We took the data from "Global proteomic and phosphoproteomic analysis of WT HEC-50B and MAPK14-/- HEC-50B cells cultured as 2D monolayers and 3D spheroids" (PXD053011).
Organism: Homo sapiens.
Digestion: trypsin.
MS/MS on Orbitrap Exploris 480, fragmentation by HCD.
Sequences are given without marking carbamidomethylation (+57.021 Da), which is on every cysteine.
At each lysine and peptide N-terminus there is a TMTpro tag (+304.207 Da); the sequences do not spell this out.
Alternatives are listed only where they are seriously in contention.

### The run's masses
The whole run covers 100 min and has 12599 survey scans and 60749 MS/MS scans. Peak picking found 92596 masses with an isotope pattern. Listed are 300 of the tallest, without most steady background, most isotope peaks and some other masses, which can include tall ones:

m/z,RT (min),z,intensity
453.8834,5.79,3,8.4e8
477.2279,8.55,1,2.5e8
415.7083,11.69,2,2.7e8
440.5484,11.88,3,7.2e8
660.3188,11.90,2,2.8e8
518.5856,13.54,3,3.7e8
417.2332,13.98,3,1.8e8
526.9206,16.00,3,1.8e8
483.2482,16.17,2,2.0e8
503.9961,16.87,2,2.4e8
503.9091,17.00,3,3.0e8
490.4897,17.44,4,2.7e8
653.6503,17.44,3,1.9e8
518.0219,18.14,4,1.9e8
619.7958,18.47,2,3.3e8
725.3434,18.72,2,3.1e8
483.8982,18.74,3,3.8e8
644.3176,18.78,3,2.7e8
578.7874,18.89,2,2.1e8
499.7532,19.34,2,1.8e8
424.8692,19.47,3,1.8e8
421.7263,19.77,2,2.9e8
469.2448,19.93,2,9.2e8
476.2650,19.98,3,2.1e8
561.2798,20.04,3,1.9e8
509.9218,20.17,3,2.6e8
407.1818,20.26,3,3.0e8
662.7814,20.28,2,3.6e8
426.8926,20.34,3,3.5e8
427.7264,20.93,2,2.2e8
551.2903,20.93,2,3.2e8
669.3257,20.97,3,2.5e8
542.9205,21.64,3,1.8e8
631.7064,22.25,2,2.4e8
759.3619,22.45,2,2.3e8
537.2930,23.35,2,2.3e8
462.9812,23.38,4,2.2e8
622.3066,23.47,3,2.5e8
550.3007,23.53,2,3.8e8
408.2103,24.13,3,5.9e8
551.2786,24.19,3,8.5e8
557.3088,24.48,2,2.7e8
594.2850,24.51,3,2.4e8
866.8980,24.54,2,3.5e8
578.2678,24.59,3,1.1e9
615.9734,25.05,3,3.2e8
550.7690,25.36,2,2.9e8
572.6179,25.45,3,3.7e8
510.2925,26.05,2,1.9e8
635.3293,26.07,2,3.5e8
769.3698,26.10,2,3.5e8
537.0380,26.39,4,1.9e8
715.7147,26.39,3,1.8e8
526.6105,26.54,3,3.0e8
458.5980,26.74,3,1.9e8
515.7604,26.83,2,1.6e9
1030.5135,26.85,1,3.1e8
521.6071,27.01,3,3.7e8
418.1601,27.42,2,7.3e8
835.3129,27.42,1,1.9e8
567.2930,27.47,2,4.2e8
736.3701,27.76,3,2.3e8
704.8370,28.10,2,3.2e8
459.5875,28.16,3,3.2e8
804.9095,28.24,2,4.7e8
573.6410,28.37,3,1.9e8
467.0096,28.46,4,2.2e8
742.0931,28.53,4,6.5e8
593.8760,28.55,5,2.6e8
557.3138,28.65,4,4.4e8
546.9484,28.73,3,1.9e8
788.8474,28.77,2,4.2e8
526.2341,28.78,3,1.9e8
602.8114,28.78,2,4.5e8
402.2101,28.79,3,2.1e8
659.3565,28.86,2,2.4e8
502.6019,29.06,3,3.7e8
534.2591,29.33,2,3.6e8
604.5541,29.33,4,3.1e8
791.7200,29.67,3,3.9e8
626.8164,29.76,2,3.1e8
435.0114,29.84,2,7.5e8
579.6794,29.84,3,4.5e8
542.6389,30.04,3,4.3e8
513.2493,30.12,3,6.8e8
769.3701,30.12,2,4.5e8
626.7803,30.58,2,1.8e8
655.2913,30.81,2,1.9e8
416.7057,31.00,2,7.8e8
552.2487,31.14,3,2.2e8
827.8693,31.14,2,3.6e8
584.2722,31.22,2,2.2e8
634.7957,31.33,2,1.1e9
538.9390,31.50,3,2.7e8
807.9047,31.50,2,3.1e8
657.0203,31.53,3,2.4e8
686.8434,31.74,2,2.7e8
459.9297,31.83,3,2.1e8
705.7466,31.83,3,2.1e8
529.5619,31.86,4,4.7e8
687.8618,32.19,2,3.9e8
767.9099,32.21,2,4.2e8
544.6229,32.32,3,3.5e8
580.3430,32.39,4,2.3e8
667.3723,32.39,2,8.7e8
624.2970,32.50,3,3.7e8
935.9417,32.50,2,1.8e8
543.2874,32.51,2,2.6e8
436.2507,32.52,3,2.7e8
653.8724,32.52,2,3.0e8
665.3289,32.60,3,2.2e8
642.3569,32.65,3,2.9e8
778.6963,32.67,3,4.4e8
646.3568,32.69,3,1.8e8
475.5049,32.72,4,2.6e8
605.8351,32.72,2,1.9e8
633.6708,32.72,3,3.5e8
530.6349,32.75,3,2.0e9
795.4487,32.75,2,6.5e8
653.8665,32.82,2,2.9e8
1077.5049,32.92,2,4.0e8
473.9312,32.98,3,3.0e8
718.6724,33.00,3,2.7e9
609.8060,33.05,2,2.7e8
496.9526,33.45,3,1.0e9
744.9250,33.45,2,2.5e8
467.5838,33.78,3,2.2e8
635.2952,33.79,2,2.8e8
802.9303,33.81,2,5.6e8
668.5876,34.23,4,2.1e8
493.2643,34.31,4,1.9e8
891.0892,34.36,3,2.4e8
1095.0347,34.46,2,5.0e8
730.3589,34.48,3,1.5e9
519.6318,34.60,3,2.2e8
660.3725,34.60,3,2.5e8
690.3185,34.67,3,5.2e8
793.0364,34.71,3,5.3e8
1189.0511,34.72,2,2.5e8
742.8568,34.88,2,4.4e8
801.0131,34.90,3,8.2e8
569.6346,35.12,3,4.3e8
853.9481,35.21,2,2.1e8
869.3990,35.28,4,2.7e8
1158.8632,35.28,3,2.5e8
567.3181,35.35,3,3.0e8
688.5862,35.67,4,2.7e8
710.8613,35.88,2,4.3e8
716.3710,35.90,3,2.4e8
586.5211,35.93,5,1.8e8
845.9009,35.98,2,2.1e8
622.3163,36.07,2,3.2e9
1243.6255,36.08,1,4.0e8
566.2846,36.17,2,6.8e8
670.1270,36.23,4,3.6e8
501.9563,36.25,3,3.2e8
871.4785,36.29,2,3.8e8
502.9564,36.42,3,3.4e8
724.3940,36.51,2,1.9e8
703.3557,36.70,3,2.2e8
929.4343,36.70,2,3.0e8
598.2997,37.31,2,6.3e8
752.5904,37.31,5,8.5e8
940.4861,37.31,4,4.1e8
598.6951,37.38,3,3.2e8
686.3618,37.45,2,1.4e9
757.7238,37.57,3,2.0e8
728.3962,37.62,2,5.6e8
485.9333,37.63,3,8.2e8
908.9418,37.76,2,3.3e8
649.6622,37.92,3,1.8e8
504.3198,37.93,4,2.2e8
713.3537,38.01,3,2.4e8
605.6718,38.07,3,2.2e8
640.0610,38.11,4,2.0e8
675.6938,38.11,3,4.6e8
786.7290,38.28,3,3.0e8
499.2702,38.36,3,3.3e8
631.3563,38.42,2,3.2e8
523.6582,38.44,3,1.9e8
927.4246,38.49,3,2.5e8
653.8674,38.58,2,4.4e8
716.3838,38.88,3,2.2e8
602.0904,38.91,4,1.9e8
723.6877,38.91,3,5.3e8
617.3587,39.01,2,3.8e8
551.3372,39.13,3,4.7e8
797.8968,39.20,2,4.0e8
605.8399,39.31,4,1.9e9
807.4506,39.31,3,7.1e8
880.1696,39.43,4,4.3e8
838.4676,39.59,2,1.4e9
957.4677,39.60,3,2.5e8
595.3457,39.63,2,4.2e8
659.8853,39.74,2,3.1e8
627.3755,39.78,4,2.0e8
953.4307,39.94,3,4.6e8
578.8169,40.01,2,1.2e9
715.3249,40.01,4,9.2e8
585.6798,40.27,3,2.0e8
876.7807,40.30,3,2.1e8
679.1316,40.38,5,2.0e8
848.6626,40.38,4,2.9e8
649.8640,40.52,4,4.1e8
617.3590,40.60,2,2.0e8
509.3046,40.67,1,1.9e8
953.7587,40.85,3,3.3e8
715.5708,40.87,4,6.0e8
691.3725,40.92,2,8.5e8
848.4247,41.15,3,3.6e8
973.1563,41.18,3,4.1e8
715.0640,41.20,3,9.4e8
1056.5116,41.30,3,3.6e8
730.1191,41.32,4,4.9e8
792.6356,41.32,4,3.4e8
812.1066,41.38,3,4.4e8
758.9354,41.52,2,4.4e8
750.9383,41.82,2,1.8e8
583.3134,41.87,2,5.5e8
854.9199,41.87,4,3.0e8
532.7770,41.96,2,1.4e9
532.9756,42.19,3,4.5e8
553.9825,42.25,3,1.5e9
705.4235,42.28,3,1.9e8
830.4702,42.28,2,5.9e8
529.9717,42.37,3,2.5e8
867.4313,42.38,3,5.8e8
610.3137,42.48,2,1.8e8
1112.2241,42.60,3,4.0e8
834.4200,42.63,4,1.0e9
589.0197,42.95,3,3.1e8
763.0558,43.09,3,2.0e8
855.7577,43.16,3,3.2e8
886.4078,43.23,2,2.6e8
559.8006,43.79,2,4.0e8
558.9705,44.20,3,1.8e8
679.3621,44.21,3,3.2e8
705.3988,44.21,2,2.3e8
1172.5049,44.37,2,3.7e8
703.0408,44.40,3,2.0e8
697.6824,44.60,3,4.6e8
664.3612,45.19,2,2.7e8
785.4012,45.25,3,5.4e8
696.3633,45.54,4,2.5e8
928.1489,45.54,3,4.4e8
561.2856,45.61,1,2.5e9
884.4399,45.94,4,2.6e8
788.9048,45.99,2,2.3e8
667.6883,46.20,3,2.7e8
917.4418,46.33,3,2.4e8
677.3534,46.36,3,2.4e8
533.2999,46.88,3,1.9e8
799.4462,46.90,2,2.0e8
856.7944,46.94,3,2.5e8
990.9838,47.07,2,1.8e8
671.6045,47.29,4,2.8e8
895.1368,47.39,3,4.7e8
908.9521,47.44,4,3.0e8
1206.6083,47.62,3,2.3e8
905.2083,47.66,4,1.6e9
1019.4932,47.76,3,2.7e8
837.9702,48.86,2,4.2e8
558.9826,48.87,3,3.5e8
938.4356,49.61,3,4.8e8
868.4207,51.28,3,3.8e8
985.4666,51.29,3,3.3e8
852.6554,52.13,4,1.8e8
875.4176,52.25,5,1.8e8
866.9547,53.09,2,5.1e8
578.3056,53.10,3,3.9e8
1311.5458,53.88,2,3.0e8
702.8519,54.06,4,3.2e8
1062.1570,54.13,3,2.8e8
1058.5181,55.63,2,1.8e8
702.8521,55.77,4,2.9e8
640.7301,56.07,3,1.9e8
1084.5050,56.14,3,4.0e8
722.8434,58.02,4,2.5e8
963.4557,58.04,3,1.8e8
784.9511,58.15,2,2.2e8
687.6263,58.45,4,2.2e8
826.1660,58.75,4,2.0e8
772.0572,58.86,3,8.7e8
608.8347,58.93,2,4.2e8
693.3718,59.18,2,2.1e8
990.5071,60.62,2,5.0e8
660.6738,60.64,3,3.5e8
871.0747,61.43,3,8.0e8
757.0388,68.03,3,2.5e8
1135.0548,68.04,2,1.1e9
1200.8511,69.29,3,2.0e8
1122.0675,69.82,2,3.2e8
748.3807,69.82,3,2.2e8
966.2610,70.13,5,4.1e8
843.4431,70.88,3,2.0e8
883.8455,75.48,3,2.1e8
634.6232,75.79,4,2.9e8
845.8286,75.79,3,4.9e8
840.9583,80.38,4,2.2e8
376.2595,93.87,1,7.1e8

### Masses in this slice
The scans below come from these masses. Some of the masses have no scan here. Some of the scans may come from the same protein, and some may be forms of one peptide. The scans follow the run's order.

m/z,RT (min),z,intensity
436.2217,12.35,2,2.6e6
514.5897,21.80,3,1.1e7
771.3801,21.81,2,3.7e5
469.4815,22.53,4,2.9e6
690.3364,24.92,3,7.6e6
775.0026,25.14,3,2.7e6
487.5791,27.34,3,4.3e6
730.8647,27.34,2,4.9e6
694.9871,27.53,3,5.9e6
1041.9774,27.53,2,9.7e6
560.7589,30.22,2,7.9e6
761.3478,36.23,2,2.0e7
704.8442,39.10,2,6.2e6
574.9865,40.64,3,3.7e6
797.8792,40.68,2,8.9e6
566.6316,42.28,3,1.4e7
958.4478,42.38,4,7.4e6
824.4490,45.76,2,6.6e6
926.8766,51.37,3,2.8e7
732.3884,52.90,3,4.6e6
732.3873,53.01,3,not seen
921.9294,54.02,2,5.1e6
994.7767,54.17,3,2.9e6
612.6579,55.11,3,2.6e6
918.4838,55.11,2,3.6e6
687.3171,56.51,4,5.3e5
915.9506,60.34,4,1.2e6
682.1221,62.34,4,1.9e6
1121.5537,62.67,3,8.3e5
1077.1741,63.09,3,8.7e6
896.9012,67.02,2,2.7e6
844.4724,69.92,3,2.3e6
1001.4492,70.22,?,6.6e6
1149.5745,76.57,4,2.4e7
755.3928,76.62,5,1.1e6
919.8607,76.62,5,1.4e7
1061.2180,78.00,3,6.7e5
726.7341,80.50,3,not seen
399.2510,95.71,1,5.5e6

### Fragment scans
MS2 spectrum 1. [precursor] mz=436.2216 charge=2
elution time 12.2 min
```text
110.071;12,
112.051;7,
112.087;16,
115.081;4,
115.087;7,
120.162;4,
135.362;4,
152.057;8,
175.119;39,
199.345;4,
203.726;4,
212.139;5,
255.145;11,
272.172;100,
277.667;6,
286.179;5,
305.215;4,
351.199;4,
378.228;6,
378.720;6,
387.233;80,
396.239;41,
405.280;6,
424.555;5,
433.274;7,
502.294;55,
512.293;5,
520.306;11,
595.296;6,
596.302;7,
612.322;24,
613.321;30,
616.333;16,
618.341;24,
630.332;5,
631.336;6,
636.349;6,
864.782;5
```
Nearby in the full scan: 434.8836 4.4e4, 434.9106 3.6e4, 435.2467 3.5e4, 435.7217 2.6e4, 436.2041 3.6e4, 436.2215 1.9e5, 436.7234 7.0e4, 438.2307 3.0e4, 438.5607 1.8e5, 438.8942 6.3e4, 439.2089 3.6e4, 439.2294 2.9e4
First choice: no reliable match

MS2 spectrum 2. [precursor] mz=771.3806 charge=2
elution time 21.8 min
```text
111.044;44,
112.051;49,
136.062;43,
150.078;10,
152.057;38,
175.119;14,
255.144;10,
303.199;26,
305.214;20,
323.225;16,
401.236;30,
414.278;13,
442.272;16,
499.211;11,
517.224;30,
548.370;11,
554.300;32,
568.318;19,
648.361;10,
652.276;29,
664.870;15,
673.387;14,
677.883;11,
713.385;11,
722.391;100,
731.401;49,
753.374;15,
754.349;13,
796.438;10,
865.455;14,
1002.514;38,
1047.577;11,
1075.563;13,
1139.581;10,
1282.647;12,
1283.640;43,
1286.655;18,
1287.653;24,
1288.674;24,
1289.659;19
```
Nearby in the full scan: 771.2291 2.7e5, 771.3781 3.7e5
First choice: HHS(+79.97)VEAAGPPR (confidence 0.99)
Annotated peaks:
m/z 175.119: y1
m/z 255.144: y2-NH3
m/z 305.214: intact tag
m/z 414.278: a1
m/z 442.272: b1
m/z 568.318: y6
m/z 648.361: b3-H3PO4
m/z 722.391: precursor-H3PO4²⁺
m/z 796.438: y8
m/z 865.455: y9-H3PO4
m/z 1002.514: y10-H3PO4
m/z 1075.563: b8-H3PO4

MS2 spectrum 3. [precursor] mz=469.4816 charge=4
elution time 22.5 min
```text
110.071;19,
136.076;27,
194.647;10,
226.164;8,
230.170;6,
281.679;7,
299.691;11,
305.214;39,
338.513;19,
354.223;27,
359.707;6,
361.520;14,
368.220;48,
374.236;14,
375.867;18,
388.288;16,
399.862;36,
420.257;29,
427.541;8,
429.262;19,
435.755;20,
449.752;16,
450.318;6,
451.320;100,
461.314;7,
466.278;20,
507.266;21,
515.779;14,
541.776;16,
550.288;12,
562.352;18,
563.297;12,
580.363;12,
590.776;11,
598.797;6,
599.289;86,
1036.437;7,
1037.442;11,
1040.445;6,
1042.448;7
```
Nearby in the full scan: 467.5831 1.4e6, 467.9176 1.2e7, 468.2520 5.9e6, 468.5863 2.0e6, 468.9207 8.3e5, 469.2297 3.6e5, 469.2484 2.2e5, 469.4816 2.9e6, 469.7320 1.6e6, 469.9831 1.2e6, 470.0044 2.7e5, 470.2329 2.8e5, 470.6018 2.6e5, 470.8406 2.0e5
First choice: RHHYDS(+79.97)DEK (confidence 0.99)
Annotated peaks:
m/z 110.071: imm H
m/z 136.076: imm Y
m/z 226.164: y1²⁺
m/z 281.679: y2-H2O²⁺
m/z 299.691: b2²⁺
m/z 305.214: intact tag
m/z 338.513: b5³⁺
m/z 359.707: b3-NH3²⁺
m/z 368.220: b3²⁺
m/z 449.752: b4²⁺
m/z 451.320: y1
m/z 461.314: b1
m/z 507.266: b5²⁺
m/z 541.776: b6-H3PO4²⁺
m/z 562.352: y2-H2O
m/z 580.363: y2
m/z 599.289: b7-H3PO4²⁺

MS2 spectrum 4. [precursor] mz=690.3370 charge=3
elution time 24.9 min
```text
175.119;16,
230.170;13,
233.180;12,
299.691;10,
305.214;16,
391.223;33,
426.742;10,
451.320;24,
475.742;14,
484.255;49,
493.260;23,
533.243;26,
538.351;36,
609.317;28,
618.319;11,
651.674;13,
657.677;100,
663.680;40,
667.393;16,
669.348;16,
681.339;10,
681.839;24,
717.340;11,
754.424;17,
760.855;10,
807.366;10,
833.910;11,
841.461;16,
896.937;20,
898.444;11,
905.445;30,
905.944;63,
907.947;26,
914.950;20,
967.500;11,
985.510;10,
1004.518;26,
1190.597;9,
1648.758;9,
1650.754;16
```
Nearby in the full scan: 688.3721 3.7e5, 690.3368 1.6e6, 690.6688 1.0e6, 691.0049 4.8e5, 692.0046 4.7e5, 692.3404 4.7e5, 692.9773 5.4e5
First choice: HRNS(+79.97)ADYSSESK (confidence 0.99)
Annotated peaks:
m/z 299.691: b2²⁺
m/z 305.214: intact tag
m/z 391.223: b4-H3PO4²⁺
m/z 426.742: b5-H3PO4²⁺
m/z 451.320: y1
m/z 484.255: b6-H3PO4²⁺
m/z 533.243: b6²⁺
m/z 538.351: y2
m/z 657.677: precursor-H3PO4³⁺
m/z 667.393: y3
m/z 717.340: b10-H3PO4²⁺
m/z 754.424: y4
m/z 760.855: b11-H3PO4²⁺
m/z 841.461: y5
m/z 967.500: b6-H3PO4
m/z 1004.518: y6

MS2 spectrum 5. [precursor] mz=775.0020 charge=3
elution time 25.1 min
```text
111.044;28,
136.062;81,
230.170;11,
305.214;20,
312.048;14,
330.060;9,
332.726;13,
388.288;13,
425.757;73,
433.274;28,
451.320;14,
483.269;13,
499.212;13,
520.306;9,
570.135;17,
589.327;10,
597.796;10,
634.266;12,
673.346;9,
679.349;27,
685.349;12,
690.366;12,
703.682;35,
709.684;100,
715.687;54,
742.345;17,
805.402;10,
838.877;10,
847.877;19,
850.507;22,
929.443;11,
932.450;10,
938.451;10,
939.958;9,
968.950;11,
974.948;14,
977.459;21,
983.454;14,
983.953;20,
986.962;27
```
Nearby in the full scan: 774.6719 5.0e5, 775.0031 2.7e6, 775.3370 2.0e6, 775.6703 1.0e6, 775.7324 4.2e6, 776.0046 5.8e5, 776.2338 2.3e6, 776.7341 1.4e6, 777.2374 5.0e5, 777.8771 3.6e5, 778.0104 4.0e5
First choice: QSS(+79.97)SEQCS(+79.97)DGEGRK (confidence 0.70); or QSSS(+79.97)EQCS(+79.97)DGEGRK (confidence 0.25)
Annotated peaks (best match):
m/z 305.214: intact tag
m/z 332.726: y3²⁺
m/z 425.757: y5²⁺
m/z 433.274: b1
m/z 451.320: y1
m/z 483.269: y6²⁺
m/z 520.306: b2
m/z 589.327: b3-H3PO4
m/z 597.796: y8-H3PO4²⁺
m/z 742.345: precursor-H3PO4³⁺
m/z 805.402: b5-H3PO4
m/z 850.507: y5

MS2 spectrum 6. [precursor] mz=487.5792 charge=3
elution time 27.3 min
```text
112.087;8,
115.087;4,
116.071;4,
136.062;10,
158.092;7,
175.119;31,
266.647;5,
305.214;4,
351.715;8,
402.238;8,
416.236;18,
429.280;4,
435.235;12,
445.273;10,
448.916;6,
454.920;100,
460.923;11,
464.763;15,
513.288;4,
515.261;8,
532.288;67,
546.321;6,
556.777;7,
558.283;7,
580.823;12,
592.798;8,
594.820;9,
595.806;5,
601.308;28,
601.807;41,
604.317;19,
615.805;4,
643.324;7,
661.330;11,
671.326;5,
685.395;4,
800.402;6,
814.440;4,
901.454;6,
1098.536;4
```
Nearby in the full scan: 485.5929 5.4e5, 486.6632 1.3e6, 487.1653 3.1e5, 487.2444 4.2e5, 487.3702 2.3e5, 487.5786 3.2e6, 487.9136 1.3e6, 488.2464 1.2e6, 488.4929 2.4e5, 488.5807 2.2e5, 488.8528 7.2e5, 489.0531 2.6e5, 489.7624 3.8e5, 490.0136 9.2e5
First choice: S(+79.97)ATREPPYR (confidence 0.95)
Annotated peaks:
m/z 112.087: imm R-NH3
m/z 158.092: y1-NH3
m/z 175.119: y1
m/z 266.647: y4²⁺
m/z 305.214: intact tag
m/z 351.715: b4-H3PO4²⁺
m/z 416.236: b5-H3PO4²⁺
m/z 435.235: y3
m/z 445.273: b2-H3PO4
m/z 454.920: precursor-H3PO4³⁺
m/z 464.763: b6-H3PO4²⁺
m/z 513.288: b7-H3PO4²⁺
m/z 532.288: y4
m/z 546.321: b3-H3PO4
m/z 594.820: b8-H3PO4²⁺
m/z 643.324: y5-H2O
m/z 661.330: y5
m/z 800.402: b4
m/z 901.454: y7-NH3

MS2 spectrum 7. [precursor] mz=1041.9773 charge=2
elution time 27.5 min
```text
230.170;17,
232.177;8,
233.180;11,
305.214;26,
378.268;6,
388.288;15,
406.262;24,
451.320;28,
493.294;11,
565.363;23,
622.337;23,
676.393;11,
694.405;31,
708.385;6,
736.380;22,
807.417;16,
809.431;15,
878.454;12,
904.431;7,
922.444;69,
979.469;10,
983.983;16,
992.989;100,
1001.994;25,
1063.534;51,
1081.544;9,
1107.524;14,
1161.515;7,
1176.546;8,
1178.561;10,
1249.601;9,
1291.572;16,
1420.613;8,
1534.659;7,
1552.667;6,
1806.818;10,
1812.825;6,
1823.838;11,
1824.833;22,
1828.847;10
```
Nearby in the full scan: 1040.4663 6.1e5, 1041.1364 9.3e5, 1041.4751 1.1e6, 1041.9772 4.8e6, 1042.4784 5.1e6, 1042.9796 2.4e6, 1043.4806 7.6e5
First choice: TSENADGQS(+79.97)DENK (confidence 0.99)
Annotated peaks:
m/z 305.214: intact tag
m/z 378.268: a1
m/z 406.262: b1
m/z 451.320: y1
m/z 493.294: b2
m/z 565.363: y2
m/z 622.337: b3
m/z 676.393: y3-H2O
m/z 694.405: y3
m/z 708.385: a4
m/z 736.380: b4
m/z 807.417: b5
m/z 809.431: y4
m/z 878.454: y5-H3PO4
m/z 904.431: b6-H2O
m/z 922.444: b6
m/z 979.469: b7
m/z 992.989: precursor-H3PO4²⁺
m/z 1063.534: y7-H3PO4
m/z 1107.524: b8
m/z 1161.515: y7
m/z 1176.546: b9-H3PO4
m/z 1178.561: y8-H3PO4
m/z 1249.601: y9-H3PO4
m/z 1291.572: b10-H3PO4
m/z 1420.613: b11-H3PO4
m/z 1534.659: b12-H3PO4

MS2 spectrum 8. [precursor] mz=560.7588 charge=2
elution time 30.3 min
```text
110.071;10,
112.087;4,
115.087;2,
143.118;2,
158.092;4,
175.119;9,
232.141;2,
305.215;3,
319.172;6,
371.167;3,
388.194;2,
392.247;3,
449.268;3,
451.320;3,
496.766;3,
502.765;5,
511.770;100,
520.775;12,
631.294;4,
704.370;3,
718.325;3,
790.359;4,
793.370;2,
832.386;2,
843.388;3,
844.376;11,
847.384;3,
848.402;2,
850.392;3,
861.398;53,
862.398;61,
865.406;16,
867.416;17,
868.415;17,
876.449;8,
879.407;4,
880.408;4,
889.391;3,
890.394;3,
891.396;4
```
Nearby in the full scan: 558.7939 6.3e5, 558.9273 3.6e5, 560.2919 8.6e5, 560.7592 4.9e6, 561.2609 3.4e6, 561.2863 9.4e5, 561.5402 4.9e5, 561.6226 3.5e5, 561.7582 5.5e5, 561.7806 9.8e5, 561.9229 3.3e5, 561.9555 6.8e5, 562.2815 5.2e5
First choice: SGWS(+79.97)SGR (confidence 0.98)
Annotated peaks:
m/z 112.087: imm R-NH3
m/z 158.092: y1-NH3
m/z 175.119: y1
m/z 232.141: y2
m/z 305.215: intact tag
m/z 319.172: y3
m/z 388.194: y4-H3PO4
m/z 392.247: b1
m/z 449.268: b2
m/z 511.770: precursor-H3PO4²⁺
m/z 631.294: y6-H3PO4
m/z 704.370: b4-H3PO4

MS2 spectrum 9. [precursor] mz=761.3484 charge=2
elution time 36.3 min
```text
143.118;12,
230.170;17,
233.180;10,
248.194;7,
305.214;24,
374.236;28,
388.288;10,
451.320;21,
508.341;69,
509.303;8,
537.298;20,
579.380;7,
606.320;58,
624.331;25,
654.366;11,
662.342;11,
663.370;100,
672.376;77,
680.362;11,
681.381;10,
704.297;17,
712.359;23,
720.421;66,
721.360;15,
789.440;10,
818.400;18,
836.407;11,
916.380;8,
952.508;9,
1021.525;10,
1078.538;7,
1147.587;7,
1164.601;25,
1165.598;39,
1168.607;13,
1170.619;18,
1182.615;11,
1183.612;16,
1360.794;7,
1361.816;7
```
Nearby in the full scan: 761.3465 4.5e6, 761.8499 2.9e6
First choice: S(+79.97)YS(+79.97)PDGK (confidence 0.99)
Annotated peaks:
m/z 305.214: intact tag
m/z 451.320: y1
m/z 508.341: y2
m/z 537.298: b2-H3PO4
m/z 704.297: b3-H3PO4
m/z 712.359: precursor-H3PO4²⁺
m/z 720.421: y4
m/z 789.440: y5-H3PO4
m/z 916.380: b5-H3PO4
m/z 952.508: y6-H3PO4

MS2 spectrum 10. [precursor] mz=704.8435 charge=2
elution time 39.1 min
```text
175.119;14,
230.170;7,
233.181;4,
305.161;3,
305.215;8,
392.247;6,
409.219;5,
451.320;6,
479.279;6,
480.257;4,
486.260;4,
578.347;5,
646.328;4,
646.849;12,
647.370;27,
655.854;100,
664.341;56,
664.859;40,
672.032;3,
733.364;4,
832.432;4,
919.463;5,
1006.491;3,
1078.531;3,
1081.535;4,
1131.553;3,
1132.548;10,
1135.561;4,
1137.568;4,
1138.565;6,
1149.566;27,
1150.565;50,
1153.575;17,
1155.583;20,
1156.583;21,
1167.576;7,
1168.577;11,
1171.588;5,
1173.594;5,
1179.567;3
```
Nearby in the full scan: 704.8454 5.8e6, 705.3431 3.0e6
First choice: SSVS(+79.97)PSASFR (confidence 0.85); or none of these (confidence 0.15)
Annotated peaks:
m/z 175.119: y1
m/z 305.161: y2-NH3
m/z 305.215: intact tag
m/z 392.247: b1
m/z 409.219: y3
m/z 479.279: b2
m/z 480.257: y4
m/z 578.347: b3
m/z 646.328: y6-H2O
m/z 647.370: b4-H3PO4
m/z 655.854: precursor-H3PO4²⁺
m/z 664.341: y6
m/z 733.364: y7-H3PO4
m/z 832.432: y8-H3PO4
m/z 919.463: y9-H3PO4

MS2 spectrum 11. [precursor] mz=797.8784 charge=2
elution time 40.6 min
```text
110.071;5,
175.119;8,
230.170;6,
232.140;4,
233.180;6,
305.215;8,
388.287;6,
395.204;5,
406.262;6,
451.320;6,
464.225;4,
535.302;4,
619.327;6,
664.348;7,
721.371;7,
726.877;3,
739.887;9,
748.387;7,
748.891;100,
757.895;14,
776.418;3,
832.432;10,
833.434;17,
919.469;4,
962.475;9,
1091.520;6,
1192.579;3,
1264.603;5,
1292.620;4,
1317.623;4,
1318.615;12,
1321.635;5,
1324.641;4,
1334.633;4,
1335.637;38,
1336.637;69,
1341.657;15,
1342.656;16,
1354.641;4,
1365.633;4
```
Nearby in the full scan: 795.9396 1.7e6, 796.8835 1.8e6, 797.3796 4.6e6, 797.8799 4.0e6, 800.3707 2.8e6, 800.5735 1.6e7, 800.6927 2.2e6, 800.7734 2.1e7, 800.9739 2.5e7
First choice: TEEGPTLS(+79.97)YGR picked at isotope +1 (confidence 0.99)
Annotated peaks:
m/z 175.119: y1
m/z 232.140: y2
m/z 305.215: intact tag
m/z 395.204: y3
m/z 406.262: b1
m/z 464.225: y4-H3PO4
m/z 535.302: b2
m/z 664.348: b3
m/z 721.371: b4
m/z 748.387: precursor-H3PO4²⁺
m/z 748.891: precursor-H3PO4²⁺+i
m/z 832.432: y8-H3PO4
m/z 833.434: y8-H3PO4+i
m/z 919.469: b6

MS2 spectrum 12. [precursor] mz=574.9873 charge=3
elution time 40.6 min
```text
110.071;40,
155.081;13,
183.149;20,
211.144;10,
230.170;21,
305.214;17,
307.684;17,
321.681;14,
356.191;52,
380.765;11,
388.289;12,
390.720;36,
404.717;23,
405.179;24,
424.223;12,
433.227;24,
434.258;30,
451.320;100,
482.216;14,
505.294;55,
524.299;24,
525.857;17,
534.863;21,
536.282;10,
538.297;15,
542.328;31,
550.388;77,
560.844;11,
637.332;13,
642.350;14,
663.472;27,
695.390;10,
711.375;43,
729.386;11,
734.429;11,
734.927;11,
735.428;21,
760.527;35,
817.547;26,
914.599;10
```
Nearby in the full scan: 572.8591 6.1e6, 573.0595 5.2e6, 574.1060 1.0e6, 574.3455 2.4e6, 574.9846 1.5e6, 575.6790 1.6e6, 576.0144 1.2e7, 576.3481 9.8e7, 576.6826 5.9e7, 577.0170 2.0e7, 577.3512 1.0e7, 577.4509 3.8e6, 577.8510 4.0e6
First choice: unassigned

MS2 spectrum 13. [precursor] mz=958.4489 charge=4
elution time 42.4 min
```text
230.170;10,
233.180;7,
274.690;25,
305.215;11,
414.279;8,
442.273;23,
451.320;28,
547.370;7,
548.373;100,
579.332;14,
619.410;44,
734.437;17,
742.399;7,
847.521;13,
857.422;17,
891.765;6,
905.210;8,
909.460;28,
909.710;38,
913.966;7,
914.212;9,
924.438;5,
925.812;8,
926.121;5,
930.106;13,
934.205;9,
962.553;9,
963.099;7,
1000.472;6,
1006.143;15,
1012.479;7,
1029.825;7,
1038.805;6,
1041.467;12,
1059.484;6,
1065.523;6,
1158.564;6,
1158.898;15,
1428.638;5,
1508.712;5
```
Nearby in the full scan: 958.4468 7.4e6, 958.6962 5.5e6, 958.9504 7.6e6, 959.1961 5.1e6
First choice: HHYDSDEKS(+79.97)ET(+79.97)RENGVTDDLDAPK (confidence 0.35); or HHYDS(+79.97)DEKS(+79.97)ETRENGVTDDLDAPK (confidence 0.20); or HHYDSDEKS(+79.97)ETRENGVT(+79.97)DDLDAPK (confidence 0.20); or HHYDS(+79.97)DEKSET(+79.97)RENGVTDDLDAPK (confidence 0.10); or none of these (confidence 0.15)
Annotated peaks (best match):
m/z 274.690: y2²⁺
m/z 305.215: intact tag
m/z 414.279: a1
m/z 442.273: b1
m/z 451.320: y1
m/z 548.373: y2
m/z 579.332: b2
m/z 619.410: y3
m/z 734.437: y4
m/z 742.399: b3
m/z 847.521: y5
m/z 857.422: b4
m/z 962.553: y6
m/z 1041.467: b6-H2O
m/z 1059.484: b6

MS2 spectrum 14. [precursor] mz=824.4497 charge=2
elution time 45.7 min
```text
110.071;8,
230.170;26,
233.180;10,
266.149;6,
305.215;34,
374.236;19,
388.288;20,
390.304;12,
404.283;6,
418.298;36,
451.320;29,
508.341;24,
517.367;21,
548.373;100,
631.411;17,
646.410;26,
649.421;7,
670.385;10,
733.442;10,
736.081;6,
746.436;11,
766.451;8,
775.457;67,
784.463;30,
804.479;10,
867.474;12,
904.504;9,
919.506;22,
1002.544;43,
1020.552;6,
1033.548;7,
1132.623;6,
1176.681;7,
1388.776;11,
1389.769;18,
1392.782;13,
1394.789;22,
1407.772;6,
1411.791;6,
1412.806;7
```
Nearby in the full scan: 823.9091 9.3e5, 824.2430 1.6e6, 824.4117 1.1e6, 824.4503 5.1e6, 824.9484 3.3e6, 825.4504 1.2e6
First choice: LVESADT(+79.97)PK (confidence 0.99)
Annotated peaks:
m/z 305.215: intact tag
m/z 390.304: a1
m/z 418.298: b1
m/z 451.320: y1
m/z 517.367: b2
m/z 548.373: y2
m/z 631.411: y3-H3PO4
m/z 646.410: b3
m/z 733.442: b4
m/z 746.436: y4-H3PO4
m/z 775.457: precursor-H3PO4²⁺
m/z 804.479: b5
m/z 904.504: y6-H3PO4
m/z 919.506: b6
m/z 1002.544: b7-H3PO4
m/z 1033.548: y7-H3PO4
m/z 1132.623: y8-H3PO4

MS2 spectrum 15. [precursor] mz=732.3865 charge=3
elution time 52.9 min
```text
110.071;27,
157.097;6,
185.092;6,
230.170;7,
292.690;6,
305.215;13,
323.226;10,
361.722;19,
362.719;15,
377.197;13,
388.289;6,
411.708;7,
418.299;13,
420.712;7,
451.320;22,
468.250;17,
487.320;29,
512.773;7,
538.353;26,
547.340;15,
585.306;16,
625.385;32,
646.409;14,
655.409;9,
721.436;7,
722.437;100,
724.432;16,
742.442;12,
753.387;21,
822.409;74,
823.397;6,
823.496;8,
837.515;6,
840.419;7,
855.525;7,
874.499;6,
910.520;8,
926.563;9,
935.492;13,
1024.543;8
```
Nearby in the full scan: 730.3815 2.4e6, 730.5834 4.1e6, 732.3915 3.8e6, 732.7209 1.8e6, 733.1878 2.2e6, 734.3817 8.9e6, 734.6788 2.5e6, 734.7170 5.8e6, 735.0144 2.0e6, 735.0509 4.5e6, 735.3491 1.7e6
First choice: IS(+79.97)PASIASSSSTPSSK (confidence 0.99)
Annotated peaks:
m/z 157.097: internal PS-CO
m/z 185.092: internal PS
m/z 305.215: intact tag
m/z 361.722: y4²⁺
m/z 418.299: b1
m/z 451.320: y1
m/z 487.320: b2-H3PO4
m/z 538.353: y2
m/z 625.385: y3
m/z 655.409: b4-H3PO4
m/z 722.437: y4
m/z 742.442: b5-H3PO4
m/z 753.387: b4
m/z 822.409: b5-H2O
m/z 840.419: b5
m/z 855.525: b6-H3PO4
m/z 910.520: y6
m/z 926.563: b7-H3PO4
m/z 935.492: b6-H2O
m/z 1024.543: b7

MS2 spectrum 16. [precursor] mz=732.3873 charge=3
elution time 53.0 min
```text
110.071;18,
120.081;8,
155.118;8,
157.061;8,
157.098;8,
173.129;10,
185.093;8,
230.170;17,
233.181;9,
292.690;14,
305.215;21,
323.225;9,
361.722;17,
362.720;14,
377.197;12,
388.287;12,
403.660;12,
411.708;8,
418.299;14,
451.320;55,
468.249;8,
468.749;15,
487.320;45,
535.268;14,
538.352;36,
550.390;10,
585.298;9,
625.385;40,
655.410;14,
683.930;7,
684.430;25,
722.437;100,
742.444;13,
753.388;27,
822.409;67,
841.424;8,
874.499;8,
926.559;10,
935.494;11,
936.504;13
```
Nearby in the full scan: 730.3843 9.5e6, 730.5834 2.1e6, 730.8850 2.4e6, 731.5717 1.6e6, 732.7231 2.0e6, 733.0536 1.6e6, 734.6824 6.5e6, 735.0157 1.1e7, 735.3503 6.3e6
The same precursor as scan 15 and at about the same time. The peaks in common include that scan's b1, b4, y1, y2, y3, y4 and y4²⁺.
First choice: IS(+79.97)PASIASSSSTPSSK (confidence 0.99)
Annotated peaks:
m/z 157.098: internal PS-CO
m/z 185.093: internal PS
m/z 305.215: intact tag
m/z 361.722: y4²⁺
m/z 418.299: b1
m/z 451.320: y1
m/z 487.320: b2-H3PO4
m/z 538.352: y2
m/z 585.298: b2
m/z 625.385: y3
m/z 655.410: b4-H3PO4
m/z 722.437: y4
m/z 742.444: b5-H3PO4
m/z 753.388: b4
m/z 822.409: b5-H2O
m/z 926.559: b7-H3PO4
m/z 935.494: b6-H2O

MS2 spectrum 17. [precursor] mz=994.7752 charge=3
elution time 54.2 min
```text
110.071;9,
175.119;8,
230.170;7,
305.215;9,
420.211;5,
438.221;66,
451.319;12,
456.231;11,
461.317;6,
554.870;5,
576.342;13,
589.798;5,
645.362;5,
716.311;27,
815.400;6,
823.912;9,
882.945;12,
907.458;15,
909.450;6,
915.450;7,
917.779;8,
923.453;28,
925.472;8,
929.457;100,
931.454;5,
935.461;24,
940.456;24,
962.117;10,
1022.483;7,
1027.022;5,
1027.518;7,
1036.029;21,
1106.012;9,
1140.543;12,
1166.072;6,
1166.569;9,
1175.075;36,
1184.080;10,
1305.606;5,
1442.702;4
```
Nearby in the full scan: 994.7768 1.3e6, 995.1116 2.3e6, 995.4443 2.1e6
First choice: RDS(+79.97)FDDRGPSLNPVLDYDHGS(+79.97)R (confidence 0.99)
Annotated peaks:
m/z 110.071: imm H
m/z 175.119: y1
m/z 305.215: intact tag
m/z 438.221: y4-H3PO4
m/z 461.317: b1
m/z 576.342: b2
m/z 589.798: b7-H3PO4²⁺
m/z 645.362: b3-H3PO4
m/z 716.311: y6-H3PO4
m/z 823.912: b12-H3PO4²⁺
m/z 882.945: y16-H3PO4²⁺
m/z 907.458: b5-H3PO4
m/z 940.456: y17-H3PO4²⁺
m/z 962.117: precursor-H3PO4³⁺
m/z 1022.483: b6-H3PO4
m/z 1027.518: b15²⁺
m/z 1036.029: b16-H3PO4²⁺
m/z 1140.543: y10-H3PO4
m/z 1166.569: b17²⁺
m/z 1175.075: b18-H3PO4²⁺

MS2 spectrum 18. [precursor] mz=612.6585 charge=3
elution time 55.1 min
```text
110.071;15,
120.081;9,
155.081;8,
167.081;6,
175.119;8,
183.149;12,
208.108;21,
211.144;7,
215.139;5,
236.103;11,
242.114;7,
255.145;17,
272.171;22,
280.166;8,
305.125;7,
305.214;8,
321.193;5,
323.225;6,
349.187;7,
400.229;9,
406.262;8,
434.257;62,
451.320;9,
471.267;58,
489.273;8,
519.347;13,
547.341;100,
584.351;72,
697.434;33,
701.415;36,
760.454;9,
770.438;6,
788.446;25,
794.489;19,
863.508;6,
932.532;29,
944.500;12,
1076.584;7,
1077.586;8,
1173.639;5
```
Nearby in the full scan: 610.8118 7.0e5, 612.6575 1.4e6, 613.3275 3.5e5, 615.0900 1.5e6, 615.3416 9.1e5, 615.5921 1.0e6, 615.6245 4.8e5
First choice: ELPGSSS(+79.97)PLLAQPR (confidence 0.90); or ELPGSS(+79.97)SPLLAQPR (confidence 0.05)
Annotated peaks (best match):
m/z 155.081: internal PG
m/z 175.119: y1
m/z 183.149: internal LP-CO
m/z 211.144: internal LP
m/z 242.114: internal PGS
m/z 255.145: y2-NH3
m/z 272.171: y2
m/z 305.214: intact tag
m/z 400.229: y3
m/z 406.262: a1
m/z 434.257: b1
m/z 471.267: y4
m/z 519.347: a2
m/z 547.341: b2
m/z 584.351: y5
m/z 697.434: y6
m/z 701.415: b4
m/z 760.454: a5
m/z 770.438: b5-H2O
m/z 788.446: b5
m/z 794.489: y7
m/z 863.508: y8-H3PO4
m/z 944.500: b7-H3PO4

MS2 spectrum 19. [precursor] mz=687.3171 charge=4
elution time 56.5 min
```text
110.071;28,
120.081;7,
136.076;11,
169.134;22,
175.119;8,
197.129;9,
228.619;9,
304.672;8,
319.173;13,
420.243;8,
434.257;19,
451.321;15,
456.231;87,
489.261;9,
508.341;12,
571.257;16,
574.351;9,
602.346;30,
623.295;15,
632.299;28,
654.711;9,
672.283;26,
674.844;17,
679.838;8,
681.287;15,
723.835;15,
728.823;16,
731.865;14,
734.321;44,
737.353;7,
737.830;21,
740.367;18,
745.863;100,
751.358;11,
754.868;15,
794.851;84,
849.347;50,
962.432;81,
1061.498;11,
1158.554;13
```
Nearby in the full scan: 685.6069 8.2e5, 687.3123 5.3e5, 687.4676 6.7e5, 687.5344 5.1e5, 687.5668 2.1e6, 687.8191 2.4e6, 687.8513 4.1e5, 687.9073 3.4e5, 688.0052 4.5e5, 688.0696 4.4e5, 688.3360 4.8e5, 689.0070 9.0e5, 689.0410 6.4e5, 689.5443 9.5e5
First choice: DS(+79.97)FDDRGPSLNPVLDYDHGSR (confidence 0.98)
Annotated peaks:
m/z 110.071: imm H
m/z 120.081: imm F
m/z 136.076: imm Y
m/z 169.134: internal PV-CO
m/z 175.119: y1
m/z 197.129: internal PV
m/z 228.619: y4²⁺
m/z 319.173: y3
m/z 420.243: b1
m/z 456.231: y4
m/z 489.261: b2-H3PO4
m/z 571.257: y5
m/z 632.299: b9-H3PO4²⁺
m/z 672.283: b9-H2O²⁺
m/z 681.287: b9²⁺
m/z 728.823: b10-H2O²⁺
m/z 737.830: b10²⁺
m/z 745.863: b11-H3PO4²⁺
m/z 751.358: b4-H3PO4
m/z 794.851: b11²⁺
m/z 962.432: y8
m/z 1061.498: y9
m/z 1158.554: y10

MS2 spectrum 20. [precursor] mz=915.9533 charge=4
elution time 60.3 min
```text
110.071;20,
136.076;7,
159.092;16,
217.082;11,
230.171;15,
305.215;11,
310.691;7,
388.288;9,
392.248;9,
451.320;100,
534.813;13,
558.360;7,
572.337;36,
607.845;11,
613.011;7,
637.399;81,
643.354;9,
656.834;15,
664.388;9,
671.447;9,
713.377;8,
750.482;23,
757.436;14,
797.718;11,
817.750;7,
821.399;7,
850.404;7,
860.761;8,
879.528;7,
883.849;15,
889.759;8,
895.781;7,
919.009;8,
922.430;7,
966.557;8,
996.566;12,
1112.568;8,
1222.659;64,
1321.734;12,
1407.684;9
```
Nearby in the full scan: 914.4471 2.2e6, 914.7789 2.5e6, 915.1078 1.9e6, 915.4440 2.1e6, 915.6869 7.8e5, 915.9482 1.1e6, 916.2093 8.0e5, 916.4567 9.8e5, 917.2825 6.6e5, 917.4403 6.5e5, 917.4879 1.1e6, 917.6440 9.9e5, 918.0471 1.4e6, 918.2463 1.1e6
First choice: KSEDSLLRNSDEEES(+79.97)ASESELWK (confidence 0.25); or KSEDSLLRNS(+79.97)DEEESASESELWK (confidence 0.20); or KSEDSLLRNSDEEESAS(+79.97)ESELWK (confidence 0.20); or KSEDS(+79.97)LLRNSDEEESASESELWK (confidence 0.20)
Annotated peaks (best match):
m/z 159.092: imm W
m/z 217.082: internal SE
m/z 305.215: intact tag
m/z 310.691: y2-NH3²⁺
m/z 451.320: y1
m/z 534.813: b4²⁺
m/z 637.399: y2
m/z 750.482: y3
m/z 879.528: y4
m/z 919.009: b11-NH3²⁺
m/z 966.557: y5
m/z 1112.568: b14-NH3²⁺

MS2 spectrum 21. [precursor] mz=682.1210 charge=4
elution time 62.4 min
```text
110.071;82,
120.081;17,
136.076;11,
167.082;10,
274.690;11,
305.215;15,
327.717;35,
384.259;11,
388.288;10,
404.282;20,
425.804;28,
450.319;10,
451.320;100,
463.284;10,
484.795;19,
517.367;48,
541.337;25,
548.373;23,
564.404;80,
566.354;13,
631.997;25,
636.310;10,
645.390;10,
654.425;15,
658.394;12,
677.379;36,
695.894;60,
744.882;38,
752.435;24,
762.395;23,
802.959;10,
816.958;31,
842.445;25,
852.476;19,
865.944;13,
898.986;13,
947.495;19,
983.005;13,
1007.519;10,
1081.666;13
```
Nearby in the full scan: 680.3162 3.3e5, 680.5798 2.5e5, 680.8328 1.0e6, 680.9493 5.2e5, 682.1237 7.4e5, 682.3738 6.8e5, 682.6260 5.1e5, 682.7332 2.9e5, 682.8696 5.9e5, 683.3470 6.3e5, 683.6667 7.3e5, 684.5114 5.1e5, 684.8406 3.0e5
First choice: VIHLSNLPHS(+79.97)GYSDSAVLK (confidence 0.45); or VIHLSNLPHSGYS(+79.97)DSAVLK (confidence 0.25); or VIHLSNLPHSGYSDS(+79.97)AVLK (confidence 0.20)
Annotated peaks (best match):
m/z 110.071: imm H
m/z 136.076: imm Y
m/z 305.215: intact tag
m/z 327.717: b3²⁺
m/z 384.259: b4²⁺
m/z 404.282: b1
m/z 451.320: y1
m/z 484.795: b6²⁺
m/z 517.367: b2
m/z 541.337: b7²⁺
m/z 564.404: y2
m/z 654.425: b3
m/z 658.394: b9²⁺
m/z 947.495: b15-H3PO4²⁺
m/z 983.005: b16-H3PO4²⁺
m/z 1081.666: b7

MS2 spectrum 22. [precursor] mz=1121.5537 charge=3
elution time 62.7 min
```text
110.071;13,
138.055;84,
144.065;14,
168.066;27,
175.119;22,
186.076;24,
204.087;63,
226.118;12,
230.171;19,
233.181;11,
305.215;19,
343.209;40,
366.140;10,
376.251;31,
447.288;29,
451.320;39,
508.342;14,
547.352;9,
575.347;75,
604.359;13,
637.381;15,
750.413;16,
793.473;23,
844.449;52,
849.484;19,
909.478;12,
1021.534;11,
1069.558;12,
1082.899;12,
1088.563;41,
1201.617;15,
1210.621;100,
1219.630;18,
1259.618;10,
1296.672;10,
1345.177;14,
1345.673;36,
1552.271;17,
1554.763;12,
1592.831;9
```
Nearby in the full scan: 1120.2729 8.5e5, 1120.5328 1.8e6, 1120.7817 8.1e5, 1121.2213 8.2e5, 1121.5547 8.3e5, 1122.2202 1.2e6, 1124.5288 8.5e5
First choice: LTCAVGDGGNDVSMIQESDCGVGVEGK (confidence 0.90)
Annotated peaks:
m/z 305.215: intact tag
m/z 451.320: y1
m/z 508.342: y2
m/z 637.381: y3
m/z 750.413: b4
m/z 793.473: y5
m/z 849.484: b5
m/z 1021.534: b7

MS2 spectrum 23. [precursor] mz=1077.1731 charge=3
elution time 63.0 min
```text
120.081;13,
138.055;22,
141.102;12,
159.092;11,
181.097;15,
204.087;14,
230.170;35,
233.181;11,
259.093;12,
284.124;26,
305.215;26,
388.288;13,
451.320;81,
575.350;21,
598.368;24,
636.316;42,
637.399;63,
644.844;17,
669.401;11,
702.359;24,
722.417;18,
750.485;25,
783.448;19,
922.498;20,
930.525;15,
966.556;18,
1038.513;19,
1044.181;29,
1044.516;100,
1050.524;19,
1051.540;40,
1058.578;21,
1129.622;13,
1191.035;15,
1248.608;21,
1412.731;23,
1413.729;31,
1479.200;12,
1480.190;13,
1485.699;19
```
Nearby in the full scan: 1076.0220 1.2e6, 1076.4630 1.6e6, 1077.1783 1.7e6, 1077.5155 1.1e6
First choice: SEDS(+79.97)LLRNSDEEESASESELWK picked at isotope +1 (confidence 0.55); or SEDSLLRNS(+79.97)DEEESASESELWK picked at isotope +1 (confidence 0.35)
Annotated peaks (best match):
m/z 159.092: imm W
m/z 305.215: intact tag
m/z 451.320: y1
m/z 636.316: b3
m/z 637.399: y2
m/z 644.844: b9-H3PO4²⁺
m/z 702.359: b10-H3PO4²⁺
m/z 750.485: y3
m/z 966.556: y5
m/z 1044.181: precursor-H3PO4³⁺
m/z 1044.516: precursor-H3PO4³⁺+i
m/z 1191.035: b19-H3PO4²⁺

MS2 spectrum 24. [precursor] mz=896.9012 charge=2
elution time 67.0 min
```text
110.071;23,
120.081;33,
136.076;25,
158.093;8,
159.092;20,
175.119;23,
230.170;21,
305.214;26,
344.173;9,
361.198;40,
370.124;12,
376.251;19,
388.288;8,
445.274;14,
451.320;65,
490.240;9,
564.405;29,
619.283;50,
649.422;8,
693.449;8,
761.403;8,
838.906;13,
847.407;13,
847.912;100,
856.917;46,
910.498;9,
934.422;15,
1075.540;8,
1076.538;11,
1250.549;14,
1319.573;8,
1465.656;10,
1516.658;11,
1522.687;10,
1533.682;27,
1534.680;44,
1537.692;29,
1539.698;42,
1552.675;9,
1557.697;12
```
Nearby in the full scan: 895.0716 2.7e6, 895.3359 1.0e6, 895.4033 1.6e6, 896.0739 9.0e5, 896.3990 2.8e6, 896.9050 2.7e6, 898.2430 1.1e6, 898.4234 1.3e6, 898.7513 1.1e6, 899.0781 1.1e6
First choice: AS(+79.97)WESLDEEWR picked at isotope +1 (confidence 0.95)
Annotated peaks:
m/z 158.093: y1-NH3
m/z 159.092: imm W
m/z 175.119: y1
m/z 305.214: intact tag
m/z 344.173: y2-NH3
m/z 361.198: y2
m/z 376.251: b1
m/z 445.274: b2-H3PO4
m/z 490.240: y3
m/z 619.283: y4
m/z 934.422: y7
m/z 1075.540: b7-H3PO4
m/z 1076.538: b7-H3PO4+i

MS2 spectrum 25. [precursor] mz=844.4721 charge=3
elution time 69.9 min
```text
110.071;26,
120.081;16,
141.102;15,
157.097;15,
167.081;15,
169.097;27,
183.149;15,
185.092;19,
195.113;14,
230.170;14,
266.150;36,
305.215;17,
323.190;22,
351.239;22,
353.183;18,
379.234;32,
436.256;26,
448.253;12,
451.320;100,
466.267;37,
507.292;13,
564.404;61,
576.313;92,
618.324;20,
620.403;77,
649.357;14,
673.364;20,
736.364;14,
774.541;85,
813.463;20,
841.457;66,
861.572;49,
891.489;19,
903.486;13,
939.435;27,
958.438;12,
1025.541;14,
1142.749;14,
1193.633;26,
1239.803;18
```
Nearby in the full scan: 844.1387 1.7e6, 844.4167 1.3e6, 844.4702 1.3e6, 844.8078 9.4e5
First choice: MAS(+79.97)PPAPSPAPPAISPIIK picked at isotope +1 (confidence 0.99)
Annotated peaks:
m/z 141.102: internal PA-CO
m/z 157.097: internal PS-CO
m/z 167.081: internal PS-H2O
m/z 169.097: internal PA
m/z 185.092: internal PS
m/z 195.113: internal PP
m/z 266.150: internal PPA
m/z 305.215: intact tag
m/z 353.183: internal PAPS
m/z 379.234: internal PPAI
m/z 436.256: b1
m/z 451.320: y1
m/z 466.267: internal PPAIS
m/z 507.292: b2
m/z 564.404: y2
m/z 576.313: b3-H3PO4
m/z 620.403: y9²⁺
m/z 673.364: b4-H3PO4
m/z 774.541: y4
m/z 841.457: b6-H3PO4
m/z 861.572: y5
m/z 939.435: b6
m/z 1025.541: b8-H3PO4
m/z 1142.749: y8
m/z 1193.633: b10-H3PO4
m/z 1239.803: y9

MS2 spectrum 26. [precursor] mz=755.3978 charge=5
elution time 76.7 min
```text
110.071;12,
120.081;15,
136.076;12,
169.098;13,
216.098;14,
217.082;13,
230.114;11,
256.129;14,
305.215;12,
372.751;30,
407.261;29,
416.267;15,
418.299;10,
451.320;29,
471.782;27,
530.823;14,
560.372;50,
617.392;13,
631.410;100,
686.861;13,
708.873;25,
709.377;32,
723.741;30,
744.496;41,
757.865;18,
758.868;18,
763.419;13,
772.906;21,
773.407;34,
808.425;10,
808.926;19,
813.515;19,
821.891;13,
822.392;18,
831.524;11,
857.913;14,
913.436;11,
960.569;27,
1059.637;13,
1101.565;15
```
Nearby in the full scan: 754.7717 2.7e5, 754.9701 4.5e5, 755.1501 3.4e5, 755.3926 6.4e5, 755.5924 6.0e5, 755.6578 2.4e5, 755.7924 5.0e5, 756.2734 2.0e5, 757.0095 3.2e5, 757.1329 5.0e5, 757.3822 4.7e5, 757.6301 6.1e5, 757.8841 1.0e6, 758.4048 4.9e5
First choice: LAAAISEVVSQTPASTTQAGAPPRDTSQS(+79.97)DK (confidence 0.55); or LAAAISEVVSQTPASTTQAGAPPRDTS(+79.97)QSDK (confidence 0.25); or LAAAISEVVSQTPASTTQAGAPPRDT(+79.97)SQSDK (confidence 0.10)
Annotated peaks (best match):
m/z 169.098: internal PA
m/z 216.098: internal SQ
m/z 217.082: internal SE
m/z 230.114: internal QT
m/z 256.129: internal PAS
m/z 305.215: intact tag
m/z 418.299: b1
m/z 451.320: y1
m/z 560.372: b3
m/z 631.410: b4
m/z 708.873: y10-H3PO4²⁺
m/z 709.377: y10-H3PO4²⁺+i
m/z 744.496: b5
m/z 757.865: y10²⁺
m/z 772.906: y12-H3PO4²⁺
m/z 773.407: y12-H3PO4²⁺+i
m/z 808.425: y13-H3PO4²⁺
m/z 808.926: y13-H3PO4²⁺+i
m/z 813.515: b6-H2O
m/z 821.891: y12²⁺
m/z 822.392: y12²⁺+i
m/z 831.524: b6
m/z 960.569: b7
m/z 1059.637: b8

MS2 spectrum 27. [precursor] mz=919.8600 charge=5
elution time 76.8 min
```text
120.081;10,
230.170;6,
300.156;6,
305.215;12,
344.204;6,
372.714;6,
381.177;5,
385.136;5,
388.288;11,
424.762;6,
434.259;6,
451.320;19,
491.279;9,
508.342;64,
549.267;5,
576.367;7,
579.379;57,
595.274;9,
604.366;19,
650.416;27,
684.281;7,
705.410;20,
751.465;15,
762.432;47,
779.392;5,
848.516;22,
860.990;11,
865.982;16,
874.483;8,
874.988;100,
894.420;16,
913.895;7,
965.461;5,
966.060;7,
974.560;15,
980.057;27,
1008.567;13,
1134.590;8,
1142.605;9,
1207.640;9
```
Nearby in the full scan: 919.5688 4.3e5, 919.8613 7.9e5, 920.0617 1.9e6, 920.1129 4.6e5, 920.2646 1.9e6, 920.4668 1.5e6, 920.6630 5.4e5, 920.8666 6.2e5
First choice: EGITGPPADSSKPIGPDDAIDALSSDFTCGS(+79.97)PTAAGK (confidence 0.98)
Annotated peaks:
m/z 120.081: imm F
m/z 300.156: internal DAI
m/z 305.215: intact tag
m/z 381.177: internal PPAD
m/z 385.136: internal GPDD
m/z 424.762: y6²⁺
m/z 434.259: b1
m/z 451.320: y1
m/z 491.279: b2
m/z 508.342: y2
m/z 576.367: a3
m/z 579.379: y3
m/z 595.274: internal PIGPDD
m/z 604.366: b3
m/z 650.416: y4
m/z 705.410: b4
m/z 751.465: y5
m/z 762.432: b5
m/z 848.516: y6
m/z 865.982: b12-H2O²⁺
m/z 874.988: b12²⁺
m/z 974.560: y8-H3PO4
m/z 980.057: b14²⁺
m/z 1008.567: b15²⁺
m/z 1134.590: y9-H3PO4
m/z 1142.605: b9
m/z 1207.640: b19²⁺

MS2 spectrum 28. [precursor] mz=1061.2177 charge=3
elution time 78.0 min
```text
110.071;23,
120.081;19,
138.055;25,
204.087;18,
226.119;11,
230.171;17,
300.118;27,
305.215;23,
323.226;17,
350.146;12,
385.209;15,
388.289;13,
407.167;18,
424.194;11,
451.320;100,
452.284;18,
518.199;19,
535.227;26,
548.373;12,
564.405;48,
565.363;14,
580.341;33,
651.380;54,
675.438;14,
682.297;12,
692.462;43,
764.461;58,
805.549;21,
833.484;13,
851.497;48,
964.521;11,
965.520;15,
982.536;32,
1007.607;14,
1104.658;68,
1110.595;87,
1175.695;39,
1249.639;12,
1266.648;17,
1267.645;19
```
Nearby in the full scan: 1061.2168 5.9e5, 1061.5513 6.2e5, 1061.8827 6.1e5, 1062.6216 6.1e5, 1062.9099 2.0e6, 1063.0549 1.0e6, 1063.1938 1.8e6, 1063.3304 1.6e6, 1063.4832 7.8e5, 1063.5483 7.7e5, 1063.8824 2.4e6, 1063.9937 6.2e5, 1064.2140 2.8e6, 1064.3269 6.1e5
First choice: FQALSMQSS(+79.97)PNGQFVAPSDIQLK (confidence 0.85); or FQALSMQS(+79.97)SPNGQFVAPSDIQLK (confidence 0.15)
Annotated peaks (best match):
m/z 120.081: imm F
m/z 300.118: internal PSD
m/z 305.215: intact tag
m/z 451.320: y1
m/z 452.284: b1
m/z 564.405: y2
m/z 580.341: b2
m/z 651.380: b3
m/z 675.438: y3-NH3
m/z 692.462: y3
m/z 764.461: b4
m/z 805.549: y4
m/z 833.484: b5-H2O
m/z 851.497: b5
m/z 964.521: b6-H2O
m/z 982.536: b6
m/z 1007.607: y6
m/z 1104.658: y7
m/z 1110.595: b7
m/z 1175.695: y8
m/z 1266.648: b9-H3PO4
m/z 1267.645: b9-H3PO4+i

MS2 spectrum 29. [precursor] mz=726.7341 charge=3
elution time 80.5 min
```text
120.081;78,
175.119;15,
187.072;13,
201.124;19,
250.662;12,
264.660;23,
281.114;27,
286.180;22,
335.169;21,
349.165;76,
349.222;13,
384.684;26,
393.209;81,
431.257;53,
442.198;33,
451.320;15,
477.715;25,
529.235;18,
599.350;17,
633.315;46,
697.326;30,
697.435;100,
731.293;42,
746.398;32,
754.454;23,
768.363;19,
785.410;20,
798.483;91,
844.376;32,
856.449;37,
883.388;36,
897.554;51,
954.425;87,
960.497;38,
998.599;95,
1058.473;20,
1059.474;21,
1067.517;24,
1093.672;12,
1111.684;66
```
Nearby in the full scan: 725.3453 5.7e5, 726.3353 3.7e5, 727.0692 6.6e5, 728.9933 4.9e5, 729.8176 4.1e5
First choice: GS(+79.97)PAADAILTVTPAAAVLR (confidence 0.99)
Annotated peaks:
m/z 175.119: y1
m/z 187.072: internal AD
m/z 201.124: internal TV
m/z 349.222: y7²⁺
m/z 431.257: b2-H3PO4
m/z 529.235: b2
m/z 599.350: b4-H3PO4
m/z 697.326: b4
m/z 697.435: y7
m/z 768.363: b5
m/z 785.410: b6-H3PO4
m/z 798.483: y8
m/z 856.449: b7-H3PO4
m/z 883.388: b6
m/z 897.554: y9
m/z 954.425: b7
m/z 998.599: y10
m/z 1067.517: b8
m/z 1093.672: y11-H2O
m/z 1111.684: y11

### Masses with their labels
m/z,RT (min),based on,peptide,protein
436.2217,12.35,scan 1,unlabelled,-
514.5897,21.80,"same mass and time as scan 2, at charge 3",HHS(+79.97)VEAAGPPR,ELFN1
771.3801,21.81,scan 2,HHS(+79.97)VEAAGPPR,ELFN1
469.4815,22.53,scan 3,RHHYDS(+79.97)DEK,DDX50
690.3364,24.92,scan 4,HRNS(+79.97)ADYSSESK,TLE4
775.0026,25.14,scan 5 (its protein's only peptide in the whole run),QSS(+79.97)SEQCS(+79.97)DGEGRK (site uncertain),TBC1D4 (rests on one peptide)
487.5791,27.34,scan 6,S(+79.97)ATREPPYR,MATR3
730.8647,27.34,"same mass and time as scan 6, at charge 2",S(+79.97)ATREPPYR,MATR3
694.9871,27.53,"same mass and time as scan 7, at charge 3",TSENADGQS(+79.97)DENK,MATR3
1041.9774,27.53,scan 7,TSENADGQS(+79.97)DENK,MATR3
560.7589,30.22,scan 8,SGWS(+79.97)SGR,DDX50
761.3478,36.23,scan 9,S(+79.97)YS(+79.97)PDGK,MATR3
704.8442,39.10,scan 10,SSVS(+79.97)PSASFR,TLE4
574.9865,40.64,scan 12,unlabelled,-
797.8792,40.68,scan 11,TEEGPTLS(+79.97)YGR picked at isotope +1,MATR3
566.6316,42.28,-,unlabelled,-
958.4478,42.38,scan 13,HHYDSDEKS(+79.97)ET(+79.97)RENGVTDDLDAPK (site uncertain),DDX50
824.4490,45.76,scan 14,LVESADT(+79.97)PK,ELFN1
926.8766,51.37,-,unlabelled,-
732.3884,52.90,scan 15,IS(+79.97)PASIASSSSTPSSK,TLE4
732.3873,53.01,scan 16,IS(+79.97)PASIASSSSTPSSK,TLE4
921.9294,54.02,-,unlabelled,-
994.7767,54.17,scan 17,RDS(+79.97)FDDRGPSLNPVLDYDHGS(+79.97)R,MATR3
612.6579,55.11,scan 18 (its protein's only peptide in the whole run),ELPGSSS(+79.97)PLLAQPR (site uncertain),ARHGAP39 (rests on one peptide)
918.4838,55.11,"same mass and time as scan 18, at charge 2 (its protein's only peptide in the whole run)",ELPGSSS(+79.97)PLLAQPR (site uncertain),ARHGAP39 (rests on one peptide)
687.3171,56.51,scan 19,DS(+79.97)FDDRGPSLNPVLDYDHGSR,MATR3
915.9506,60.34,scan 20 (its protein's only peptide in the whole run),KSEDSLLRNSDEEES(+79.97)ASESELWK (site uncertain),FRA10AC1 (rests on one peptide)
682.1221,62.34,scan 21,VIHLSNLPHS(+79.97)GYSDSAVLK (site uncertain),MATR3
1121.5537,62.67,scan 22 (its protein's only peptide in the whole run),LTCAVGDGGNDVSMIQESDCGVGVEGK,ATP9A (rests on one peptide)
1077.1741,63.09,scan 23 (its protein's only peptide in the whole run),SEDS(+79.97)LLRNSDEEESASESELWK picked at isotope +1 (site uncertain),FRA10AC1 (rests on one peptide)
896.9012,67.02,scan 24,AS(+79.97)WESLDEEWR picked at isotope +1,CDC42EP1
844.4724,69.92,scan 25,MAS(+79.97)PPAPSPAPPAISPIIK picked at isotope +1,CDC42EP1
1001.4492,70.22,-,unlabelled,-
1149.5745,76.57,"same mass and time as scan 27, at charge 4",EGITGPPADSSKPIGPDDAIDALSSDFTCGS(+79.97)PTAAGK,CAST
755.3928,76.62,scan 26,LAAAISEVVSQTPASTTQAGAPPRDTSQS(+79.97)DK (site uncertain),CAST
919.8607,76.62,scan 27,EGITGPPADSSKPIGPDDAIDALSSDFTCGS(+79.97)PTAAGK,CAST
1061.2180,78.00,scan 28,FQALSMQSS(+79.97)PNGQFVAPSDIQLK (site uncertain),ZMYM2
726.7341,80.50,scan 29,GS(+79.97)PAADAILTVTPAAAVLR,ELFN1
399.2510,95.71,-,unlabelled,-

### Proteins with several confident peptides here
- Scans 2, 14 and 29: 3 peptides of Protein ELFN1 (ELFN1, P0C7U0). These scans cover residues 511-519, 627-637 and 673-691 of its 828 residues.
- Scans 3, 8 and 13: 3 peptides of ATP-dependent RNA helicase DDX50 (DDX50, Q9BQ39). These scans cover residues 36-60 and 680-686 of its 737 residues.
- Scans 4, 10, 15 and 16: 3 peptides of Transducin-like enhancer protein 4 (TLE4, Q04727). These scans cover residues 205-214, 219-230 and 291-306 of its 773 residues.
- Scans 6, 7, 9, 11, 17, 19 and 21: 7 peptides of Matrin-3 (MATR3, P43243). These scans cover residues 150-160, 164-172, 186-207, 497-515, 596-602 and 758-770 of its 847 residues.
- Scans 20 and 23: 2 peptides of Protein FRA10AC1 (FRA10AC1, Q70Z53). These scans cover residues 269-291 of its 315 residues.
- Scans 24 and 25: 2 peptides of Cdc42 effector protein 1 (CDC42EP1, Q00587). These scans cover residues 99-117 and 349-359 of its 391 residues.
- Scans 26 and 27: 2 peptides of Calpastatin (CAST, P20810). These scans cover residues 213-249 and 535-565 of its 708 residues.